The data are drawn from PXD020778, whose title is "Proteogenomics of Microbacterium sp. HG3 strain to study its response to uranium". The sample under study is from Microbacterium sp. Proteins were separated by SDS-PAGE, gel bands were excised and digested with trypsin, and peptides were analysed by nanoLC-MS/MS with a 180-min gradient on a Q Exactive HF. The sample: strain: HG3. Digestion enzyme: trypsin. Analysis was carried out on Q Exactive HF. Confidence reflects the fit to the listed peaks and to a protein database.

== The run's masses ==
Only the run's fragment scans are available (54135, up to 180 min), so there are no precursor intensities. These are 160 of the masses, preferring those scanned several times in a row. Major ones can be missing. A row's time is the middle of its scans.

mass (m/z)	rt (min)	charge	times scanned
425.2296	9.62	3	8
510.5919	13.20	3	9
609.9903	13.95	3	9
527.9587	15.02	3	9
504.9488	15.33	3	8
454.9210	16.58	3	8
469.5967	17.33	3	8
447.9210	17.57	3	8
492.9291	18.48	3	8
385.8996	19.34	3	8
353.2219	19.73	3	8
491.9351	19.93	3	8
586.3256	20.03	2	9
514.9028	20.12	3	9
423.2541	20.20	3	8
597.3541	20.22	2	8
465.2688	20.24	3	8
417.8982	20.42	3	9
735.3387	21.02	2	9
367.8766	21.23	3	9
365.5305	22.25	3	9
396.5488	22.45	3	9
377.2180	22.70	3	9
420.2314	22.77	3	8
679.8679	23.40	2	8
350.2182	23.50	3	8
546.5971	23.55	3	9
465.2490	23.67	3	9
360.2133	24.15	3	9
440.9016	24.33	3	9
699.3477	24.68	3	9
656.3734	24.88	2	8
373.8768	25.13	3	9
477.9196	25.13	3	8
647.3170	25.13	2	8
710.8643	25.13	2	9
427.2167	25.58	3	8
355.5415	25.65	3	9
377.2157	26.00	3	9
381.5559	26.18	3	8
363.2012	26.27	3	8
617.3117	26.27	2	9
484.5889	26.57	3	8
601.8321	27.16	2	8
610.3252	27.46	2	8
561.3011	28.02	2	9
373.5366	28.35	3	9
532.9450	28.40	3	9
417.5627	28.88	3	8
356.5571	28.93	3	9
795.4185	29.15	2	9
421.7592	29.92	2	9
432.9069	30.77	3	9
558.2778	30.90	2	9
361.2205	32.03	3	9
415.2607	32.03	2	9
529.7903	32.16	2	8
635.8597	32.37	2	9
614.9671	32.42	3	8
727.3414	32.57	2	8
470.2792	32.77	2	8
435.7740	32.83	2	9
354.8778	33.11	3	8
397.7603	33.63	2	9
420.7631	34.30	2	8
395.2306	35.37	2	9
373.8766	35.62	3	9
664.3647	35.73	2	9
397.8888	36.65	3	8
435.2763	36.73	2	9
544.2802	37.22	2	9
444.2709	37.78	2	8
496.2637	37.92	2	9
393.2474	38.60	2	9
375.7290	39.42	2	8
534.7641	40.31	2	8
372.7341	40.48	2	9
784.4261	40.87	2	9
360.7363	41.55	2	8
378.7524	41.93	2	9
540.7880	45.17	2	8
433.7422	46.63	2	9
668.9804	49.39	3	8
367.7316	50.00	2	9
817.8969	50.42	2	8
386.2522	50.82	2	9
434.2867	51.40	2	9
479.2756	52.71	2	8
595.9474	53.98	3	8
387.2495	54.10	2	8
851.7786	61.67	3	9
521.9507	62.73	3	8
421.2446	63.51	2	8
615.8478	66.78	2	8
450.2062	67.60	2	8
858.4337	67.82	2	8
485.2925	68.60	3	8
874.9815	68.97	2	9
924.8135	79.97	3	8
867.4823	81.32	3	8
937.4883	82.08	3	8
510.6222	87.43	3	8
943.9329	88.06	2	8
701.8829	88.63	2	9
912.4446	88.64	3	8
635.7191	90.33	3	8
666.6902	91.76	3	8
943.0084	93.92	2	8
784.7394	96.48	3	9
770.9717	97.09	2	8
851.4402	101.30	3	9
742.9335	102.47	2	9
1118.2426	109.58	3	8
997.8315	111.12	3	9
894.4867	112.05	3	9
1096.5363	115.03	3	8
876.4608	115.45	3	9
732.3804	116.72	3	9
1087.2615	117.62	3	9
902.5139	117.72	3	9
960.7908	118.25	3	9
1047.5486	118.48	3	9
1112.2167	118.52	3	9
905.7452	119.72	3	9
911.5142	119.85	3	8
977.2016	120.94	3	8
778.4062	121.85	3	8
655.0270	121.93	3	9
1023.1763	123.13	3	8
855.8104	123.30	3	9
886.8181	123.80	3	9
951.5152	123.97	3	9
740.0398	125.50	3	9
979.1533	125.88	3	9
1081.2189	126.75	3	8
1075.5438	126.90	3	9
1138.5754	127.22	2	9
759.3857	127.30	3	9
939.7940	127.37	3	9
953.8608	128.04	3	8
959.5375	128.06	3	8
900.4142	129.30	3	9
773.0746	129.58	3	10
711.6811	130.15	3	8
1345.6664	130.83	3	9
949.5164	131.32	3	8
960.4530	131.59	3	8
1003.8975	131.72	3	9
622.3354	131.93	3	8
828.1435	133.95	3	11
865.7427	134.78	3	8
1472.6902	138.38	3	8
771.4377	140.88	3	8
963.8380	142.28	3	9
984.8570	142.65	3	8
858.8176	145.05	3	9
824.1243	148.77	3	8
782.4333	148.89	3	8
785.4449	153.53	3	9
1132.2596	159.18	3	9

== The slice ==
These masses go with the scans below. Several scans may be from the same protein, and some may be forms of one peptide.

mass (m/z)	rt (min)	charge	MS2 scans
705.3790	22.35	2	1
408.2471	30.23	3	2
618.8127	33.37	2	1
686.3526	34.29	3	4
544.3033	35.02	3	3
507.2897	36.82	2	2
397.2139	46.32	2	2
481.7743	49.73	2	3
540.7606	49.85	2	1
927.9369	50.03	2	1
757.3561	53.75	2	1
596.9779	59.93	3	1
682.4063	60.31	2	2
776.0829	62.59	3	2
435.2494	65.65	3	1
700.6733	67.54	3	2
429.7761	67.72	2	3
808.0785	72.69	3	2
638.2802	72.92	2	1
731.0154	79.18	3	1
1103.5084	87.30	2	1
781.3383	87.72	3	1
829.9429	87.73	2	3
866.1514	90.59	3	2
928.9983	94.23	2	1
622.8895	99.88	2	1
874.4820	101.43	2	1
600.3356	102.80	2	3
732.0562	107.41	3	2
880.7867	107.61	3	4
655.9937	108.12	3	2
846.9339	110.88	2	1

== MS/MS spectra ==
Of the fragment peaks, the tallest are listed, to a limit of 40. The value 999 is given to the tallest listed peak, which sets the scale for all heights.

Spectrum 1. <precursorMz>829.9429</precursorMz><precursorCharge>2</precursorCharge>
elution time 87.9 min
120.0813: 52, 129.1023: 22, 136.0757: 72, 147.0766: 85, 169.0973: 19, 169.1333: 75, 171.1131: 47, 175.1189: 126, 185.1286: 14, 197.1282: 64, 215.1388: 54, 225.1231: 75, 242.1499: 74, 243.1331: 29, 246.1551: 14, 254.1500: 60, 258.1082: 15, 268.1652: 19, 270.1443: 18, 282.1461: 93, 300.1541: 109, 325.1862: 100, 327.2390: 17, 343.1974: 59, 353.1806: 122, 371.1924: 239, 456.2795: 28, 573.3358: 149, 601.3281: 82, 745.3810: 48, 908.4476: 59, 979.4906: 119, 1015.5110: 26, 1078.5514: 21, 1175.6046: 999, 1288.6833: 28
Candidates:
1. ELGAIPVAYGDGLLDR: 85%
2. ELGALPVAYGDGLLDR: 10%
The I/L forms fit the peaks equally well.
Protein: NADP-dependent oxidoreductase (F6W70_04460, A0AAD3ZZ67, Microbacterium maritypicum)
Fragment annotation (best match):
- y1, 175.1189
- y5, 573.3358
- y7, 745.3810
- y8, 908.4476
- y9, 979.4906
- y10, 1078.5514
- y11, 1175.6046
- y12, 1288.6833
- b2, 243.1331
- b3, 300.1541
- b4, 371.1924
- b2-H2O, 225.1231
- b3-H2O, 282.1461
- b4-H2O, 353.1806
- a2, 215.1388
- a4, 343.1974
- int PV-CO, 169.1333
- int LG, 171.1131
- int AI, 185.1286
- int PV, 197.1282
- int LGA, 242.1499
- int PVA, 268.1652
- immonium Y, 136.0757

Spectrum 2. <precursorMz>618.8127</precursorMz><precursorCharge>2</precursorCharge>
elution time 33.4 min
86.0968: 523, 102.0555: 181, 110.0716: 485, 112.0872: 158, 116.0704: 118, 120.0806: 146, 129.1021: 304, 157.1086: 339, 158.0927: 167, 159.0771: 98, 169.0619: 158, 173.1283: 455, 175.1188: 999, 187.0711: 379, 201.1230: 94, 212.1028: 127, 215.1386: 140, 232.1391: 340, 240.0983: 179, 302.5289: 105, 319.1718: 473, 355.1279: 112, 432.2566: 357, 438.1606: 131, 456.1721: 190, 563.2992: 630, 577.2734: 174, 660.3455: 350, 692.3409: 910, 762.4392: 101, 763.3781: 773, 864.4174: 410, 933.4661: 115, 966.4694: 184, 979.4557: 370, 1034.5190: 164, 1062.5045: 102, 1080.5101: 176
Candidates:
1. RNFIELC(cam)ER: 99%
Protein: Valine--tRNA ligase (valS, A0A4Y4B7A4, Microbacterium maritypicum)
Fragment annotation:
- y1, 175.1188
- y4, 577.2734
- y7, 966.4694
- y8, 1080.5101
- b5, 660.3455
- b7, 933.4661
- b8, 1062.5045
- y1-H2O, 157.1086
- y1-NH3, 158.0927
- immonium L/I, 86.0968
- immonium E, 102.0555
- immonium R-NH3, 112.0872
- immonium F, 120.0806

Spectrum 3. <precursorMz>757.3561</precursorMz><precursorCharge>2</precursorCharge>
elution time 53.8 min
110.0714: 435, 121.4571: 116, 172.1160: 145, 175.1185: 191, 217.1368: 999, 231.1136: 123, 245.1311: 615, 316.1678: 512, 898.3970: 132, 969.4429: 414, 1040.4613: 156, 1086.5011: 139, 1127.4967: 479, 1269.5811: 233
Candidates:
1. MLAASAAMDYEAAAK: 90%
Protein: UvrABC system protein C (uvrC, A0A4Y4B2Y4, Microbacterium maritypicum)
Fragment annotation:
- y8, 898.3970
- y9, 969.4429
- y10, 1040.4613
- y11, 1127.4967
- y13, 1269.5811
- b2, 245.1311
- b3, 316.1678
- a2, 217.1368

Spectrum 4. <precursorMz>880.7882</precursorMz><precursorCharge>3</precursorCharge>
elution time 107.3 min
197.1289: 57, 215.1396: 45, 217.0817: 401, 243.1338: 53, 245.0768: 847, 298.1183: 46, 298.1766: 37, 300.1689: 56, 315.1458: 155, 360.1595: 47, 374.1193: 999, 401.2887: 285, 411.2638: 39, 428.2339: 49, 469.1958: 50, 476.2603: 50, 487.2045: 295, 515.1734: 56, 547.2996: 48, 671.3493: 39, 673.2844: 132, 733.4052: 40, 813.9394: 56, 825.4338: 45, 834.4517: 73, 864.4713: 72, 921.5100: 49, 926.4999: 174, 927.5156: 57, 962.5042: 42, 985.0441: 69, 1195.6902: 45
Candidates:
1. DEELWNLVSPFDLRPQGQDIIR: 60%
2. DEELWQLTAPFDLRPQGQDIIR: 25%
Another sequence also explains some of the peaks.
Protein: a variant or close relative of Valine--tRNA ligase (valS, A0A4Y4B7A4, Microbacterium maritypicum), if the peptide is right
Fragment annotation (best match):
- y3, 401.2887
- y8, 926.4999
- y10, 1195.6902
- y16++, 927.5156
- b2, 245.0768
- b3, 374.1193
- b4, 487.2045
- b5, 673.2844
- b4-H2O, 469.1958
- a2, 217.0817
- int EL-CO, 215.1396
- int EL, 243.1338
- int LW, 300.1689

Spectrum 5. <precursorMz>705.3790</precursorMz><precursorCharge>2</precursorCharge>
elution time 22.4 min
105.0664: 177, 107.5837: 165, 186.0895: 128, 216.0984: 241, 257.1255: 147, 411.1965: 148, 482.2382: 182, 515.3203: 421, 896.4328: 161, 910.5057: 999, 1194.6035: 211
Candidates:
1. GGAAATAPGALTPAQR: 60%
2. something else: 40%
Fragment annotation:
- y9, 910.5057
- b3, 186.0895
- b4, 257.1255
- b6-H2O, 411.1965
- b7-H2O, 482.2382

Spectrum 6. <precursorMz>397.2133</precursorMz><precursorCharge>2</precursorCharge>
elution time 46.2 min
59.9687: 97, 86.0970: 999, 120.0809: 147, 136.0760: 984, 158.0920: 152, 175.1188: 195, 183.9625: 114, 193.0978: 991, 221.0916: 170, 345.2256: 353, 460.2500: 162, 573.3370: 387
Candidates:
1. GYLDGLR: 99%
Protein: LacI family transcriptional regulator (NMQ05_12630, A0ACD4B3M6, Microbacterium maritypicum)
Fragment annotation:
- y1, 175.1188
- y3, 345.2256
- y4, 460.2500
- y5, 573.3370
- b2, 221.0916
- y1-NH3, 158.0920
- a2, 193.0978
- immonium L/I, 86.0970
- immonium Y, 136.0760

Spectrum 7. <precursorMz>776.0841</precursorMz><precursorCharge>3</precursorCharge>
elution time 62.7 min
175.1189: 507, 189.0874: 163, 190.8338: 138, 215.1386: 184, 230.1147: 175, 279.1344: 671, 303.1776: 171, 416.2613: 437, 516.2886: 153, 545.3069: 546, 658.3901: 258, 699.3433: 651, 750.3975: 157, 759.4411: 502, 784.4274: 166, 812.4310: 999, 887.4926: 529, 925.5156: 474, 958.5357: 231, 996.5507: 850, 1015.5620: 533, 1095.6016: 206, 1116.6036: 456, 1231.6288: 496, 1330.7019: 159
Candidates:
1. RPTDTQILAVDTGAQTIELQR: 99%
Fragment annotation:
- y1, 175.1189
- y2, 303.1776
- y3, 416.2613
- y4, 545.3069
- y5, 658.3901
- y6, 759.4411
- y7, 887.4926
- y8, 958.5357
- y9, 1015.5620
- y10, 1116.6036
- y11, 1231.6288
- y12, 1330.7019
- b6, 699.3433
- b7, 812.4310
- b8, 925.5156
- b9, 996.5507
- b10, 1095.6016
- int TI, 215.1386
- int TQ, 230.1147

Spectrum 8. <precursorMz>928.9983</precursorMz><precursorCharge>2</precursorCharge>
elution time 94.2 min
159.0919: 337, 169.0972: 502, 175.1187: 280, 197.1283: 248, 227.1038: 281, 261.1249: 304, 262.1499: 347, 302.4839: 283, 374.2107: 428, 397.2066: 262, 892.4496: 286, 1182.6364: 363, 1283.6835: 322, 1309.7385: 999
Candidates:
1. M(ox)ILTVTPNPALDLTWR: 90%
Protein: 1-phosphofructokinase family hexose kinase (PWF71_00600, A0AAJ5VBG8, Microbacterium maritypicum)
Fragment annotation:
- y1, 175.1187
- y10, 1182.6364
- y11, 1283.6835
- b2, 261.1249
- b3, 374.2107
- b2-CH4SO, 197.1283
- int PALD, 397.2066
- immonium W, 159.0919

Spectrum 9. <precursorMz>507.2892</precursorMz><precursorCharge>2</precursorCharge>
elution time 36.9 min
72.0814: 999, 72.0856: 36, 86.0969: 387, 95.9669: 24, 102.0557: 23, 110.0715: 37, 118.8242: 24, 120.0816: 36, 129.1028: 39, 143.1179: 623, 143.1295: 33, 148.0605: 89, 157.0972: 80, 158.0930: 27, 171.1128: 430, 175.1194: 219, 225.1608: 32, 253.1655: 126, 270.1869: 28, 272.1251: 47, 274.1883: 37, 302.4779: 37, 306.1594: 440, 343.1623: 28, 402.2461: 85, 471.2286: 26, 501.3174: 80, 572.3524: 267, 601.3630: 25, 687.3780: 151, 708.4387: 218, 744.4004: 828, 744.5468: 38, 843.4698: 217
Candidates:
1. GLVGDAVQVR: 99%
Protein: Chromosome segregation protein SMC (smc, A0ACD4B1L5, Microbacterium maritypicum)
Fragment annotation:
- y1, 175.1194
- y2, 274.1883
- y3, 402.2461
- y4, 501.3174
- y5, 572.3524
- y6, 687.3780
- y7, 744.4004
- y8, 843.4698
- b2, 171.1128
- y1-NH3, 158.0930
- a2, 143.1179
- int VG-CO, 129.1028
- int VG, 157.0972
- int VGD, 272.1251
- int VGDA, 343.1623
- immonium V, 72.0814
- immonium L/I, 86.0969

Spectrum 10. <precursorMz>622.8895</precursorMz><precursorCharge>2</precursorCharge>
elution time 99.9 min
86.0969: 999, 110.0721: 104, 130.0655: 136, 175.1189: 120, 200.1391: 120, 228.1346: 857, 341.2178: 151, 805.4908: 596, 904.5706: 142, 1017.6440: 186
Candidates:
1. INLVGTFLVIR: 90%
Protein: SDR family NAD(P)-dependent oxidoreductase (PWF71_12005, A0AAJ5V986, Microbacterium maritypicum)
Fragment annotation:
- y1, 175.1189
- y7, 805.4908
- y9, 1017.6440
- b2, 228.1346
- b3, 341.2178
- a2, 200.1391
- immonium L/I, 86.0969

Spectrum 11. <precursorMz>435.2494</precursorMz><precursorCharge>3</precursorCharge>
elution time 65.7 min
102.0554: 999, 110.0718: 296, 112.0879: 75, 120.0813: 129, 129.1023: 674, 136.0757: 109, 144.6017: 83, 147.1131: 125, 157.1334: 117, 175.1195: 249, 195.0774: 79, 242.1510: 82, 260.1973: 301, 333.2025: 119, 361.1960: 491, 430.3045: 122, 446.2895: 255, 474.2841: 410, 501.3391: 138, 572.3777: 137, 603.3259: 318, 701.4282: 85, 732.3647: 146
Candidates:
1. RGFIEEAAGILK: 99%
Protein: Chromosome segregation protein SMC (smc, A0ACD4B1L5, Microbacterium maritypicum)
Fragment annotation:
- y1, 147.1131
- y2, 260.1973
- y4, 430.3045
- y5, 501.3391
- y6, 572.3777
- y7, 701.4282
- b3, 361.1960
- b4, 474.2841
- b5, 603.3259
- b6, 732.3647
- y1-H2O, 129.1023
- a3, 333.2025
- a4, 446.2895
- int AGI, 242.1510
- immonium E, 102.0554
- immonium R-NH3, 112.0879
- immonium F, 120.0813

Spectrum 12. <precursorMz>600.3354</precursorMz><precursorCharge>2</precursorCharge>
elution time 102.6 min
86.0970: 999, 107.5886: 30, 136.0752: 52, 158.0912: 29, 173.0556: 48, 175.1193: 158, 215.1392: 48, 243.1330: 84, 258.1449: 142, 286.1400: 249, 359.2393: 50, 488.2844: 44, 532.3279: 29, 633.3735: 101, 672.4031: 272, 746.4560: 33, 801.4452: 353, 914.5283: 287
Candidates:
1. DGLLEALELAR: 99%
Protein: Chromosome segregation protein SMC (smc, A0ACD4B1L5, Microbacterium maritypicum)
Fragment annotation:
- y1, 175.1193
- y3, 359.2393
- y4, 488.2844
- y6, 672.4031
- y7, 801.4452
- y8, 914.5283
- b2, 173.0556
- b3, 286.1400
- y1-NH3, 158.0912
- a3, 258.1449
- int LE-CO, 215.1392
- int LE, 243.1330
- immonium L/I, 86.0970

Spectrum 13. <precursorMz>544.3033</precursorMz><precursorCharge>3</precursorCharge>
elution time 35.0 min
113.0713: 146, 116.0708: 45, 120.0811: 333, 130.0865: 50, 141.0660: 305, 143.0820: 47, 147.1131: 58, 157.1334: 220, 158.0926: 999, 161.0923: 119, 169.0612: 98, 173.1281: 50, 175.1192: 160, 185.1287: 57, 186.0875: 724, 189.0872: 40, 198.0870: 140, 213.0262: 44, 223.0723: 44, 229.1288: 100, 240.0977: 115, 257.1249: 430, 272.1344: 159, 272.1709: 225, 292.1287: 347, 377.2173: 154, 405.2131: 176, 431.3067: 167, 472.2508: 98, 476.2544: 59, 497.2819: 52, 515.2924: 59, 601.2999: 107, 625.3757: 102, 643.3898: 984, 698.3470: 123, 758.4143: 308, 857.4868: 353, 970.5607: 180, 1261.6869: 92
Candidates:
1. NAAISGFIVDPDRKK: 99%
Protein: Valine--tRNA ligase (valS, A0A4Y4B7A4, Microbacterium maritypicum)
Fragment annotation:
- y1, 147.1131
- y3, 431.3067
- y5, 643.3898
- y6, 758.4143
- y7, 857.4868
- y8, 970.5607
- y11, 1261.6869
- b2, 186.0875
- b3, 257.1249
- y1-NH3, 130.0865
- y5-H2O, 625.3757
- b2-NH3, 169.0612
- b3-NH3, 240.0977
- a2, 158.0926
- a3, 229.1288
- int AA, 143.0820
- int AI-CO, 157.1334
- int AI, 185.1287
- int DR, 272.1344
- int SGF, 292.1287
- int ISGF, 405.2131
- int PDRK, 497.2819
- immonium F, 120.0811

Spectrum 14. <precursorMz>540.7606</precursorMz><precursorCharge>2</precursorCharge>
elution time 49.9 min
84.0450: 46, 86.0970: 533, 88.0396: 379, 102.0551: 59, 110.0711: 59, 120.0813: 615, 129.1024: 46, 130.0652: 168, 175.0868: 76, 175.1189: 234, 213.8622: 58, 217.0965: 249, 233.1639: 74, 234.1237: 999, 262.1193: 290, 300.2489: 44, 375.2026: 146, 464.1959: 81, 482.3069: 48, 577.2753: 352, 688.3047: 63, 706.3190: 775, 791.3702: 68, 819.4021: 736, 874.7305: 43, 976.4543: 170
Candidates:
1. NFIELC(cam)ER: 99%
Protein: Valine--tRNA ligase (valS, A0A4Y4B7A4, Microbacterium maritypicum)
Fragment annotation:
- y1, 175.1189
- y3, 464.1959
- y4, 577.2753
- y5, 706.3190
- y6, 819.4021
- b2, 262.1193
- b3, 375.2026
- y5-H2O, 688.3047
- a2, 234.1237
- immonium E-H2O, 84.0450
- immonium L/I, 86.0970
- immonium E, 102.0551
- immonium F, 120.0813

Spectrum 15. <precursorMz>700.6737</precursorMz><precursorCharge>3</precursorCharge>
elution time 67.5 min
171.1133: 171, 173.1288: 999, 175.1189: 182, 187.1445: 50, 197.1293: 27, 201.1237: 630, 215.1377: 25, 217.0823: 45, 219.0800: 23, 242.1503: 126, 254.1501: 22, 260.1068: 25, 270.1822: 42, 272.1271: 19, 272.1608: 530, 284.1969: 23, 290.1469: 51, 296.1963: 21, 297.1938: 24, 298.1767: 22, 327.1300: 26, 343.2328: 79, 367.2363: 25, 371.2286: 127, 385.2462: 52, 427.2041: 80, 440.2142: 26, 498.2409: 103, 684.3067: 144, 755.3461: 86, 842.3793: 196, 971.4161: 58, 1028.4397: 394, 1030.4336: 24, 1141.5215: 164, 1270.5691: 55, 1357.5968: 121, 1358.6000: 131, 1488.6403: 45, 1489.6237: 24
Candidates:
1. TVAVLGAMSELGESAGEAHDR: 99%
Fragment annotation:
- y1, 175.1189
- y2, 290.1469
- y3, 427.2041
- y4, 498.2409
- y6, 684.3067
- y7, 755.3461
- y8, 842.3793
- y9, 971.4161
- y10, 1028.4397
- y11, 1141.5215
- y12, 1270.5691
- y13, 1357.5968
- y14, 1488.6403
- b2, 201.1237
- b3, 272.1608
- b4, 371.2286
- b3-H2O, 254.1501
- a2, 173.1288
- a4, 343.2328
- int VA, 171.1133
- int SE, 217.0823
- int MS, 219.0800
- int LGA, 242.1503
- int GAM, 260.1068
- int VAV, 270.1822
- int AVL, 284.1969
- y13 isotope, 1358.6000

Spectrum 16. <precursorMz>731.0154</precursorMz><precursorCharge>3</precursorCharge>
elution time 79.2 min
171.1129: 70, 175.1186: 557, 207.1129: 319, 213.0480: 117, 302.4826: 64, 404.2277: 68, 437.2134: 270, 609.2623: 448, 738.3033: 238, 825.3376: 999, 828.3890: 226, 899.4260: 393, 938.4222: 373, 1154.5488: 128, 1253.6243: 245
Candidates:
1. SFIDDHLAPTGVISEGDFDR: 90%
Protein: TIGR00730 family Rossman fold protein (PWF71_09855, A0AAJ5V9K5, Microbacterium maritypicum)
Fragment annotation:
- y1, 175.1186
- y3, 437.2134
- y5, 609.2623
- y6, 738.3033
- y7, 825.3376
- y8, 938.4222
- b7, 828.3890
- b8, 899.4260
- b11, 1154.5488
- b12, 1253.6243
- a2, 207.1129

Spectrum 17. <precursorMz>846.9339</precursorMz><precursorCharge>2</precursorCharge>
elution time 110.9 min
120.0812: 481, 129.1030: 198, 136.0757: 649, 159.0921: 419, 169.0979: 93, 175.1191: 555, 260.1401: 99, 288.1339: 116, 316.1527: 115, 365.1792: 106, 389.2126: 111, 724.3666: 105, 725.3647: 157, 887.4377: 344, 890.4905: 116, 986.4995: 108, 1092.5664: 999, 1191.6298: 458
Candidates:
1. VDTWVSDAAVFLVDR: 90%
Protein: DUF445 domain-containing protein (PWF71_12275, A0AAJ5SLR3, Microbacterium maritypicum)
Fragment annotation:
- y1, 175.1191
- y3, 389.2126
- y10, 1092.5664
- y11, 1191.6298
- b3, 316.1527
- int TW-CO, 260.1401
- int TW, 288.1339
- immonium F, 120.0812
- immonium W, 159.0921

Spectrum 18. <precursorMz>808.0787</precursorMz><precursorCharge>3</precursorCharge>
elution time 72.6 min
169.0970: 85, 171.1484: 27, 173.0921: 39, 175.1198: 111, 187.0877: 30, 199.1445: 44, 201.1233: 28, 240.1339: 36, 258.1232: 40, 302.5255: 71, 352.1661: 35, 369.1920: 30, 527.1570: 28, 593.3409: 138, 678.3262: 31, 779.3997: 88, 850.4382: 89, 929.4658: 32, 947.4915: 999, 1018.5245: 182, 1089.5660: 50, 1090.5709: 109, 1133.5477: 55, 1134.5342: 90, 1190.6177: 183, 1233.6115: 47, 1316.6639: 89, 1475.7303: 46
Candidates:
1. GVEHGPTPTAWVTAAPAADFTAVR: 90%
Fragment annotation:
- y1, 175.1198
- y5, 593.3409
- y7, 779.3997
- y8, 850.4382
- y9, 947.4915
- y10, 1018.5245
- y11, 1089.5660
- y12, 1190.6177
- b7, 678.3262
- b11, 1133.5477
- b15, 1475.7303
- b10-H2O, 929.4658
- int AP, 169.0970
- int TA, 173.0921
- int VT, 201.1233
- int AAP, 240.1339
- int AW, 258.1232

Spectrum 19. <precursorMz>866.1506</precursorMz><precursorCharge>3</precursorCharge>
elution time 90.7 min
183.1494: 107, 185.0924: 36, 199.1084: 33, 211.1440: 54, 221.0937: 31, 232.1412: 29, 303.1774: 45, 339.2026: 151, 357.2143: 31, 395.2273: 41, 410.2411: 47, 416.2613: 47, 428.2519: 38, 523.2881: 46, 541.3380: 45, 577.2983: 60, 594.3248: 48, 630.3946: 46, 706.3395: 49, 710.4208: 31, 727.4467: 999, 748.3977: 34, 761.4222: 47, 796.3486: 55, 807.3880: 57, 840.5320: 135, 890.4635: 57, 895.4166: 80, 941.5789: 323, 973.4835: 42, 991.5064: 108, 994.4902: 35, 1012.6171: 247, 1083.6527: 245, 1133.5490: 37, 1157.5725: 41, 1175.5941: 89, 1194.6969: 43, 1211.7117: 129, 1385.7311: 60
Candidates:
1. AIKDLGYETPSPIQAATIPTLLAGR: 99%
Protein: ATP-dependent RNA helicase DeaD (deaD, A0A4Y4B6P1, Microbacterium maritypicum)
Fragment annotation:
- y2, 232.1412
- y3, 303.1774
- y4, 416.2613
- y6, 630.3946
- y7, 727.4467
- y8, 840.5320
- y9, 941.5789
- y10, 1012.6171
- y11, 1083.6527
- y12, 1211.7117
- b4, 428.2519
- b5, 541.3380
- b7, 761.4222
- b8, 890.4635
- b9, 991.5064
- b11, 1175.5941
- b13, 1385.7311
- y7-NH3, 710.4208
- b4-H2O, 410.2411
- b14-H2O++, 748.3977
- int PI-CO, 183.1494
- int PS, 185.0924
- int TP, 199.1084
- int PI, 211.1440
- int GY, 221.0937
- int PIQ, 339.2026
- int IKD, 357.2143
- int PSPI, 395.2273
- int PSPIQ, 523.2881
- int PSPIQA, 594.3248
Another precursor seems to contribute: IKLDDEQYGALEDLVVNEYGEGK, 3+, precursor 866.43. Ions: y7 796.3486, y8 895.4166, y9 994.4902, b10 1133.5490

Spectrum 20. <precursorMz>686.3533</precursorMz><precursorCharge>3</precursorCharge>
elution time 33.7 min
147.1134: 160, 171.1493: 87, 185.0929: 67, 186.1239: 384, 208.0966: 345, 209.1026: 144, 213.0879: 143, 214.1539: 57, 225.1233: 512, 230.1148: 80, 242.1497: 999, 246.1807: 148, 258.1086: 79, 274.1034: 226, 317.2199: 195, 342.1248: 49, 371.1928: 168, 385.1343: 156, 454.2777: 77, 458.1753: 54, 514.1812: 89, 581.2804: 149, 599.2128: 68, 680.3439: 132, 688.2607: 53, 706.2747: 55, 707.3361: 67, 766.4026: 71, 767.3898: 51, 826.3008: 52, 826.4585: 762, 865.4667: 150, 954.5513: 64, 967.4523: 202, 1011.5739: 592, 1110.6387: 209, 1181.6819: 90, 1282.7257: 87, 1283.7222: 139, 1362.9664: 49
Candidates:
1. LQETGDMTAVGKPFQHAVK: 99%
Protein: Valine--tRNA ligase (valS, A0A4Y4B7A4, Microbacterium maritypicum)
Fragment annotation:
- y1, 147.1134
- y2, 246.1807
- y3, 317.2199
- y4, 454.2777
- y7, 826.4585
- y8, 954.5513
- y9, 1011.5739
- y10, 1110.6387
- y11, 1181.6819
- y12, 1282.7257
- b2, 242.1497
- b3, 371.1928
- b2-NH3, 225.1233
- a2, 214.1539
- int GK, 186.1239
- int HA, 209.1026
- int QE-CO, 230.1148
- int QE, 258.1086
- int TGD, 274.1034
- int PFQHA, 581.2804

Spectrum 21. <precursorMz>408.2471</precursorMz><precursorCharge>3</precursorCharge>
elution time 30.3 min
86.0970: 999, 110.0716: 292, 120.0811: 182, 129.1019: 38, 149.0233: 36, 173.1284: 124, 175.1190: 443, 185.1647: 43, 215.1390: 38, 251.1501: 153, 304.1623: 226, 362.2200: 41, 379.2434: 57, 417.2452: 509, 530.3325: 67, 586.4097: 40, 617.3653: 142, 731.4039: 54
Candidates:
1. KLHLNSLLER: 99%
Protein: Chromosome segregation protein SMC (smc, A0ACD4B1L5, Microbacterium maritypicum)
Fragment annotation:
- y1, 175.1190
- y2, 304.1623
- y3, 417.2452
- y4, 530.3325
- y5, 617.3653
- y6, 731.4039
- b3, 379.2434
- b3-NH3, 362.2200
- int LH, 251.1501
- immonium L/I, 86.0970
- immonium H, 110.0716

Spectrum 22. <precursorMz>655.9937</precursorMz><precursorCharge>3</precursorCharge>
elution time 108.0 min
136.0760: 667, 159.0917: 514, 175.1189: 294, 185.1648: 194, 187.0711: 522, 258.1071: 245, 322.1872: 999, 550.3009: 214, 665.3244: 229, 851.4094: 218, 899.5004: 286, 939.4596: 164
Candidates:
1. GEAYQALAPTLWDIDFR: 90%
Protein: Valine--tRNA ligase (valS, A0A4Y4B7A4, Microbacterium maritypicum)
Fragment annotation:
- y1, 175.1189
- y2, 322.1872
- y4, 550.3009
- y5, 665.3244
- y6, 851.4094
- b2, 187.0711
- b3, 258.1071
- immonium Y, 136.0760
- immonium W, 159.0917

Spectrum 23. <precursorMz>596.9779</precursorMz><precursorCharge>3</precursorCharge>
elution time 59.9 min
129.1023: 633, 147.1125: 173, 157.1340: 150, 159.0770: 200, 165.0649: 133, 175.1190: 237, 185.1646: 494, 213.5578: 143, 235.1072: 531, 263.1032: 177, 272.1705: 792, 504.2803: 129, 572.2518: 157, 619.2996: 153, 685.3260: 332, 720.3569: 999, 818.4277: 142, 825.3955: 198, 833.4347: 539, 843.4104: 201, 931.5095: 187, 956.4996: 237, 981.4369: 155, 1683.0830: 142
Candidates:
1. YRHDIASIITDTVER: 99%
Protein: DUF445 domain-containing protein (PWF71_12275, A0AAJ5SLR3, Microbacterium maritypicum)
Fragment annotation:
- y1, 175.1190
- y4, 504.2803
- y5, 619.2996
- y6, 720.3569
- y7, 833.4347
- b4, 572.2518
- b7, 843.4104
- b8, 956.4996
- b7-H2O, 825.3955

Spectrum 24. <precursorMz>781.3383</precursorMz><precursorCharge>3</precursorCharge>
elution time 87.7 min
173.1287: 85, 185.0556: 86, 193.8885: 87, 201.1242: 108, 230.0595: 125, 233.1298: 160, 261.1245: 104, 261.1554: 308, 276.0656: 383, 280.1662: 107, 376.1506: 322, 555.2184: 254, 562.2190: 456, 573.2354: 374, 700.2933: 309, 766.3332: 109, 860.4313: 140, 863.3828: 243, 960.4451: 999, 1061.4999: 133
Candidates:
1. C(cam)DPSLPYDADFTPPFEGGDNK: 90%
Protein: Valine--tRNA ligase (valS, A0A4Y4B7A4, Microbacterium maritypicum)
Fragment annotation:
- y2, 261.1554
- y7, 766.3332
- y8, 863.3828
- y9, 960.4451
- y10, 1061.4999
- b2, 276.0656
- b5, 573.2354
- b5-H2O, 555.2184
- int SL-CO, 173.1287
- int SL, 201.1242
- int PY-CO, 233.1298
- int PY, 261.1245
- int PYD, 376.1506
- int PYDAD, 562.2190

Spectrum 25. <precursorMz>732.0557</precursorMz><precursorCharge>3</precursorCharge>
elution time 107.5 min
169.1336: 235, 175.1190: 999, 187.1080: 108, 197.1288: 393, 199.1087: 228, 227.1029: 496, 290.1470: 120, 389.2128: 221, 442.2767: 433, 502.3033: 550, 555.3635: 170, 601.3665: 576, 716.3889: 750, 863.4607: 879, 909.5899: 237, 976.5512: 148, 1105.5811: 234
Candidates:
1. VPELHRELDELFDVLVDR: 99%
Fragment annotation:
- y1, 175.1190
- y2, 290.1470
- y3, 389.2128
- y4, 502.3033
- y5, 601.3665
- y6, 716.3889
- y7, 863.4607
- y8, 976.5512
- y9, 1105.5811
- b2, 197.1288
- a2, 169.1336
- int PE-CO, 199.1087
- int PE, 227.1029

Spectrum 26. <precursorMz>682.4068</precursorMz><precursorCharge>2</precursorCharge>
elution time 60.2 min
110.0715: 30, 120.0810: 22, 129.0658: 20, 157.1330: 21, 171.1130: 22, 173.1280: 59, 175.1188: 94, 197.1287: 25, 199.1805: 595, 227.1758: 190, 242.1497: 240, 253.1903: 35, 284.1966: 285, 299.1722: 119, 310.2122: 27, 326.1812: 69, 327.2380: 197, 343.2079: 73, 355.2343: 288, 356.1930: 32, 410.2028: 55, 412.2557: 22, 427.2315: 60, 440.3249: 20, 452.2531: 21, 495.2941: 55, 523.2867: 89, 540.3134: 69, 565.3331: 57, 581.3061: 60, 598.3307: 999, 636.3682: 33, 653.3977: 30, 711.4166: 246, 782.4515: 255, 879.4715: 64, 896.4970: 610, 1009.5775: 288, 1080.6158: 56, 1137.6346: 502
Candidates:
1. LIGAINALPSAPAR: 99%
Protein: TIGR00730 family Rossman fold protein (PWF71_09855, A0AAJ5V9K5, Microbacterium maritypicum)
Fragment annotation:
- y1, 175.1188
- y3, 343.2079
- y6, 598.3307
- y7, 711.4166
- y8, 782.4515
- y9, 896.4970
- y10, 1009.5775
- y11, 1080.6158
- y12, 1137.6346
- b2, 227.1758
- b3, 284.1966
- b4, 355.2343
- b7, 653.3977
- y3-NH3, 326.1812
- y6-NH3, 581.3061
- y9-NH3, 879.4715
- b6-NH3, 565.3331
- b7-NH3, 636.3682
- a2, 199.1805
- a4, 327.2380
- int GA, 129.0658
- int IG, 171.1130
- int IGA, 242.1497
- int AIN, 299.1722
- int GAIN, 356.1930
- int INAL, 412.2557

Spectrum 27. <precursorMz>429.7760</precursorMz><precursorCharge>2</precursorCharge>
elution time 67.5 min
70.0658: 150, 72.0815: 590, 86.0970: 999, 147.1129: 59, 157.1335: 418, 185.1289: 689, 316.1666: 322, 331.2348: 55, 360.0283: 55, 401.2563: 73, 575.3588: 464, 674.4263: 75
Candidates:
1. LAVPFALK: 99%
Protein: 4-hydroxy-tetrahydrodipicolinate reductase (dapB, A0AAJ5V9J9, Microbacterium maritypicum)
Fragment annotation:
- y1, 147.1129
- y3, 331.2348
- y5, 575.3588
- y6, 674.4263
- b2, 185.1289
- a2, 157.1335
- int PFA, 316.1666
- immonium P, 70.0658
- immonium V, 72.0815
- immonium L/I, 86.0970

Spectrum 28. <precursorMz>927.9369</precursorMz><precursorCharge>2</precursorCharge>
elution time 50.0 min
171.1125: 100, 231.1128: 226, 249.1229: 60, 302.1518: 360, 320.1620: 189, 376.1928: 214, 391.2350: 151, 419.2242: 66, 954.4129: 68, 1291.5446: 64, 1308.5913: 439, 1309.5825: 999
Candidates:
1. FTAVQPGSISSGMTDGSGR: 90%
Protein: SDR family NAD(P)-dependent oxidoreductase (PWF71_12005, A0AAJ5V986, Microbacterium maritypicum)
Fragment annotation:
- y4, 376.1928
- y10, 954.4129
- y14, 1308.5913
- b2, 249.1229
- b3, 320.1620
- b4, 419.2242
- y14-NH3, 1291.5446
- b2-H2O, 231.1128
- b3-H2O, 302.1518
- a4, 391.2350
- int AV, 171.1125

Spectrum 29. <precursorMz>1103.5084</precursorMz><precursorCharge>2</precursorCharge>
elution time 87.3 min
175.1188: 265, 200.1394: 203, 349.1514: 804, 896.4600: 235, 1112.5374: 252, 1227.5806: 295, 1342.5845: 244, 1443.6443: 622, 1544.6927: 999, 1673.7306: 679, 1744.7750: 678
Candidates:
1. SFNIAETTDDTDSMYQVLR: 90%
Protein: UvrABC system protein C (uvrC, A0A4Y4B2Y4, Microbacterium maritypicum)
Fragment annotation:
- y1, 175.1188
- y7, 896.4600
- y9, 1112.5374
- y10, 1227.5806
- y11, 1342.5845
- y12, 1443.6443
- y13, 1544.6927
- y14, 1673.7306
- y15, 1744.7750
- b3, 349.1514

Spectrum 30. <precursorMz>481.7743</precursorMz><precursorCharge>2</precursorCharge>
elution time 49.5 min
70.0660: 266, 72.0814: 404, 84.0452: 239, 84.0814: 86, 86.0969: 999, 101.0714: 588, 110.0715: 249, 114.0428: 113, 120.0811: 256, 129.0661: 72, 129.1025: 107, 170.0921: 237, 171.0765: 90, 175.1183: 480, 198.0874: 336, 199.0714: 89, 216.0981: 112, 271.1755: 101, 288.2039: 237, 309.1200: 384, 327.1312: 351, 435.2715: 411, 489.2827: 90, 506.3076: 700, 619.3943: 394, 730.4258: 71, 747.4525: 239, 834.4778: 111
Candidates:
1. QSQLAFLR: 99%
Protein: Valine--tRNA ligase (valS, A0A4Y4B7A4, Microbacterium maritypicum)
Fragment annotation:
- y1, 175.1183
- y2, 288.2039
- y3, 435.2715
- y4, 506.3076
- y5, 619.3943
- y6, 747.4525
- y7, 834.4778
- b2, 216.0981
- y2-NH3, 271.1755
- y4-NH3, 489.2827
- y6-NH3, 730.4258
- b2-H2O, 198.0874
- b2-NH3, 199.0714
- b3-NH3, 327.1312
- a1, 101.0714
- immonium Q-NH3, 84.0452
- immonium L/I, 86.0969
- immonium F, 120.0811

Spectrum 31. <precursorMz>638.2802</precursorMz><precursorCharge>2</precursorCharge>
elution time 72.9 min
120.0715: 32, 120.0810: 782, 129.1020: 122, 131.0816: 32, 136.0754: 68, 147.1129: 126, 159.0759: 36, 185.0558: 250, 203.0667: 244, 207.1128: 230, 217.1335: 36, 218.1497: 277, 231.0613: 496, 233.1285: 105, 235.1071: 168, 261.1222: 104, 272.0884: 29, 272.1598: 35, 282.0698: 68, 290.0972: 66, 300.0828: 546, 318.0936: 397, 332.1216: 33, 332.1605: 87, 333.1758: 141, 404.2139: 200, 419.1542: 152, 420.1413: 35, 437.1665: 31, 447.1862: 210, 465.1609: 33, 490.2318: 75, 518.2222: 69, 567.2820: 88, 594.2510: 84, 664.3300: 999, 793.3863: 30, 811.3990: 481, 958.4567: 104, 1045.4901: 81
Candidates:
1. DDSFFPYADAK: 99%
Protein: SDR family oxidoreductase (NMQ05_07750, A0ACD4BAB1, Microbacterium maritypicum)
Fragment annotation:
- y1, 147.1129
- y2, 218.1497
- y3, 333.1758
- y4, 404.2139
- y5, 567.2820
- y6, 664.3300
- y7, 811.3990
- y9, 1045.4901
- b2, 231.0613
- b3, 318.0936
- b4, 465.1609
- y1-H2O, 129.1020
- y7-H2O, 793.3863
- b3-H2O, 300.0828
- a2, 203.0667
- a3, 290.0972
- a4, 437.1665
- int SF-CO, 207.1128
- int PY-CO, 233.1285
- int SF, 235.1071
- int PY, 261.1222
- int PYA, 332.1605
- int PYAD, 447.1862
- int PYADA, 518.2222
- immonium F, 120.0810
- immonium Y, 136.0754

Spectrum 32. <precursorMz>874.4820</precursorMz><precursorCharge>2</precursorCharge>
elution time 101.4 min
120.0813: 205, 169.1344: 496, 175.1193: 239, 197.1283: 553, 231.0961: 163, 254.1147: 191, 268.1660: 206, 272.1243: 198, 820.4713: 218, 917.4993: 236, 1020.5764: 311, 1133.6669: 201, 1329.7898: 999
Candidates:
1. STTEPVLSISGLAVAFR: 90%
Protein: ABC transporter ATP-binding protein (F6W70_01135, A0AAD3X2K3, Microbacterium maritypicum)
Fragment annotation:
- y1, 175.1193
- y8, 820.4713
- y10, 1020.5764
- y11, 1133.6669
- y13, 1329.7898
- b3-H2O, 272.1243
- int PV-CO, 169.1344
- int PV, 197.1283
- int TE, 231.0961
- immonium F, 120.0813

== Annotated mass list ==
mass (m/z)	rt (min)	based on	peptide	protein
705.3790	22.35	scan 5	GGAAATAPGALTPAQR (uncertain)	-
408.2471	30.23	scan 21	KLHLNSLLER	smc
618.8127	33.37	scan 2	RNFIELC(cam)ER	valS
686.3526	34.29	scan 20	LQETGDMTAVGKPFQHAVK	valS
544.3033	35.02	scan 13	NAAISGFIVDPDRKK	valS
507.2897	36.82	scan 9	GLVGDAVQVR	smc
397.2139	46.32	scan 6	GYLDGLR	LacI family transcriptional regulator (A0ACD4B3M6)
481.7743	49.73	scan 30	QSQLAFLR	valS
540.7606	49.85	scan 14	NFIELC(cam)ER	valS
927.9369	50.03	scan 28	FTAVQPGSISSGMTDGSGR	SDR family NAD(P)-dependent oxidoreductase (A0AAJ5V986)
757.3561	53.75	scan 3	MLAASAAMDYEAAAK	uvrC
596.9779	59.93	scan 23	YRHDIASIITDTVER	DUF445 domain-containing protein (A0AAJ5SLR3)
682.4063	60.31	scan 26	LIGAINALPSAPAR	TIGR00730 family Rossman fold protein (A0AAJ5V9K5)
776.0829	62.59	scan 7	RPTDTQILAVDTGAQTIELQR	-
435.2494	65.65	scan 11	RGFIEEAAGILK	smc
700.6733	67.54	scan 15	TVAVLGAMSELGESAGEAHDR	-
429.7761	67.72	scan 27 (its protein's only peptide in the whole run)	LAVPFALK	dapB (rests on one peptide)
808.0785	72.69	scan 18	GVEHGPTPTAWVTAAPAADFTAVR	-
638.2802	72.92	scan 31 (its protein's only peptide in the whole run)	DDSFFPYADAK	SDR family oxidoreductase (A0ACD4BAB1) (rests on one peptide)
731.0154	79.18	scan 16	SFIDDHLAPTGVISEGDFDR	TIGR00730 family Rossman fold protein (A0AAJ5V9K5)
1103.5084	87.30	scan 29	SFNIAETTDDTDSMYQVLR	uvrC
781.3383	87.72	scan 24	C(cam)DPSLPYDADFTPPFEGGDNK	valS
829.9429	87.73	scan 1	ELGAIPVAYGDGLLDR	NADP-dependent oxidoreductase (A0AAD3ZZ67)
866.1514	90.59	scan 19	AIKDLGYETPSPIQAATIPTLLAGR	deaD
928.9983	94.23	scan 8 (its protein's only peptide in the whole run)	M(ox)ILTVTPNPALDLTWR	1-phosphofructokinase family hexose kinase (A0AAJ5VBG8) (rests on one peptide)
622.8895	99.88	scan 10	INLVGTFLVIR	SDR family NAD(P)-dependent oxidoreductase (A0AAJ5V986)
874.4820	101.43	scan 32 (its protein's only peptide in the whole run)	STTEPVLSISGLAVAFR	ABC transporter ATP-binding protein (A0AAD3X2K3) (rests on one peptide)
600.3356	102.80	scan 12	DGLLEALELAR	smc
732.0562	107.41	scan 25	VPELHRELDELFDVLVDR	-
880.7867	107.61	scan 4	DEELWNLVSPFDLRPQGQDIIR (uncertain)	a variant or close relative of valS, if the peptide is right
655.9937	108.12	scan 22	GEAYQALAPTLWDIDFR	valS
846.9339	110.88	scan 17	VDTWVSDAAVFLVDR	DUF445 domain-containing protein (A0AAJ5SLR3)

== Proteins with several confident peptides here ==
- Scans 2, 13, 14, 20, 22, 24 and 30: 7 peptides of Valine--tRNA ligase (valS, A0A4Y4B7A4, Microbacterium maritypicum). These scans cover residues 113-133, 146-154, 190-197, 202-218, 381-399 and 588-602 of its 871 residues. Scan 4 may belong here too.
- Scans 3 and 29: 2 peptides of UvrABC system protein C (uvrC, A0A4Y4B2Y4, Microbacterium maritypicum). These scans cover residues 218-232 and 434-452 of its 634 residues.
- Scans 9, 11, 12 and 21: 4 peptides of Chromosome segregation protein SMC (smc, A0ACD4B1L5, Microbacterium maritypicum). These scans cover residues 158-169, 510-519, 771-781 and 907-916 of its 1182 residues.
- Scans 10 and 28: 2 peptides of SDR family NAD(P)-dependent oxidoreductase (PWF71_12005, A0AAJ5V986, Microbacterium maritypicum). These scans cover residues 113-123 and 180-198 of its 261 residues.
- Scans 16 and 26: 2 peptides of TIGR00730 family Rossman fold protein (PWF71_09855, A0AAJ5V9K5, Microbacterium maritypicum). These scans cover residues 218-237 and 333-346 of its 346 residues.
- Scans 17 and 23: 2 peptides of DUF445 domain-containing protein (PWF71_12275, A0AAJ5SLR3, Microbacterium maritypicum). These scans cover residues 349-378 of its 425 residues.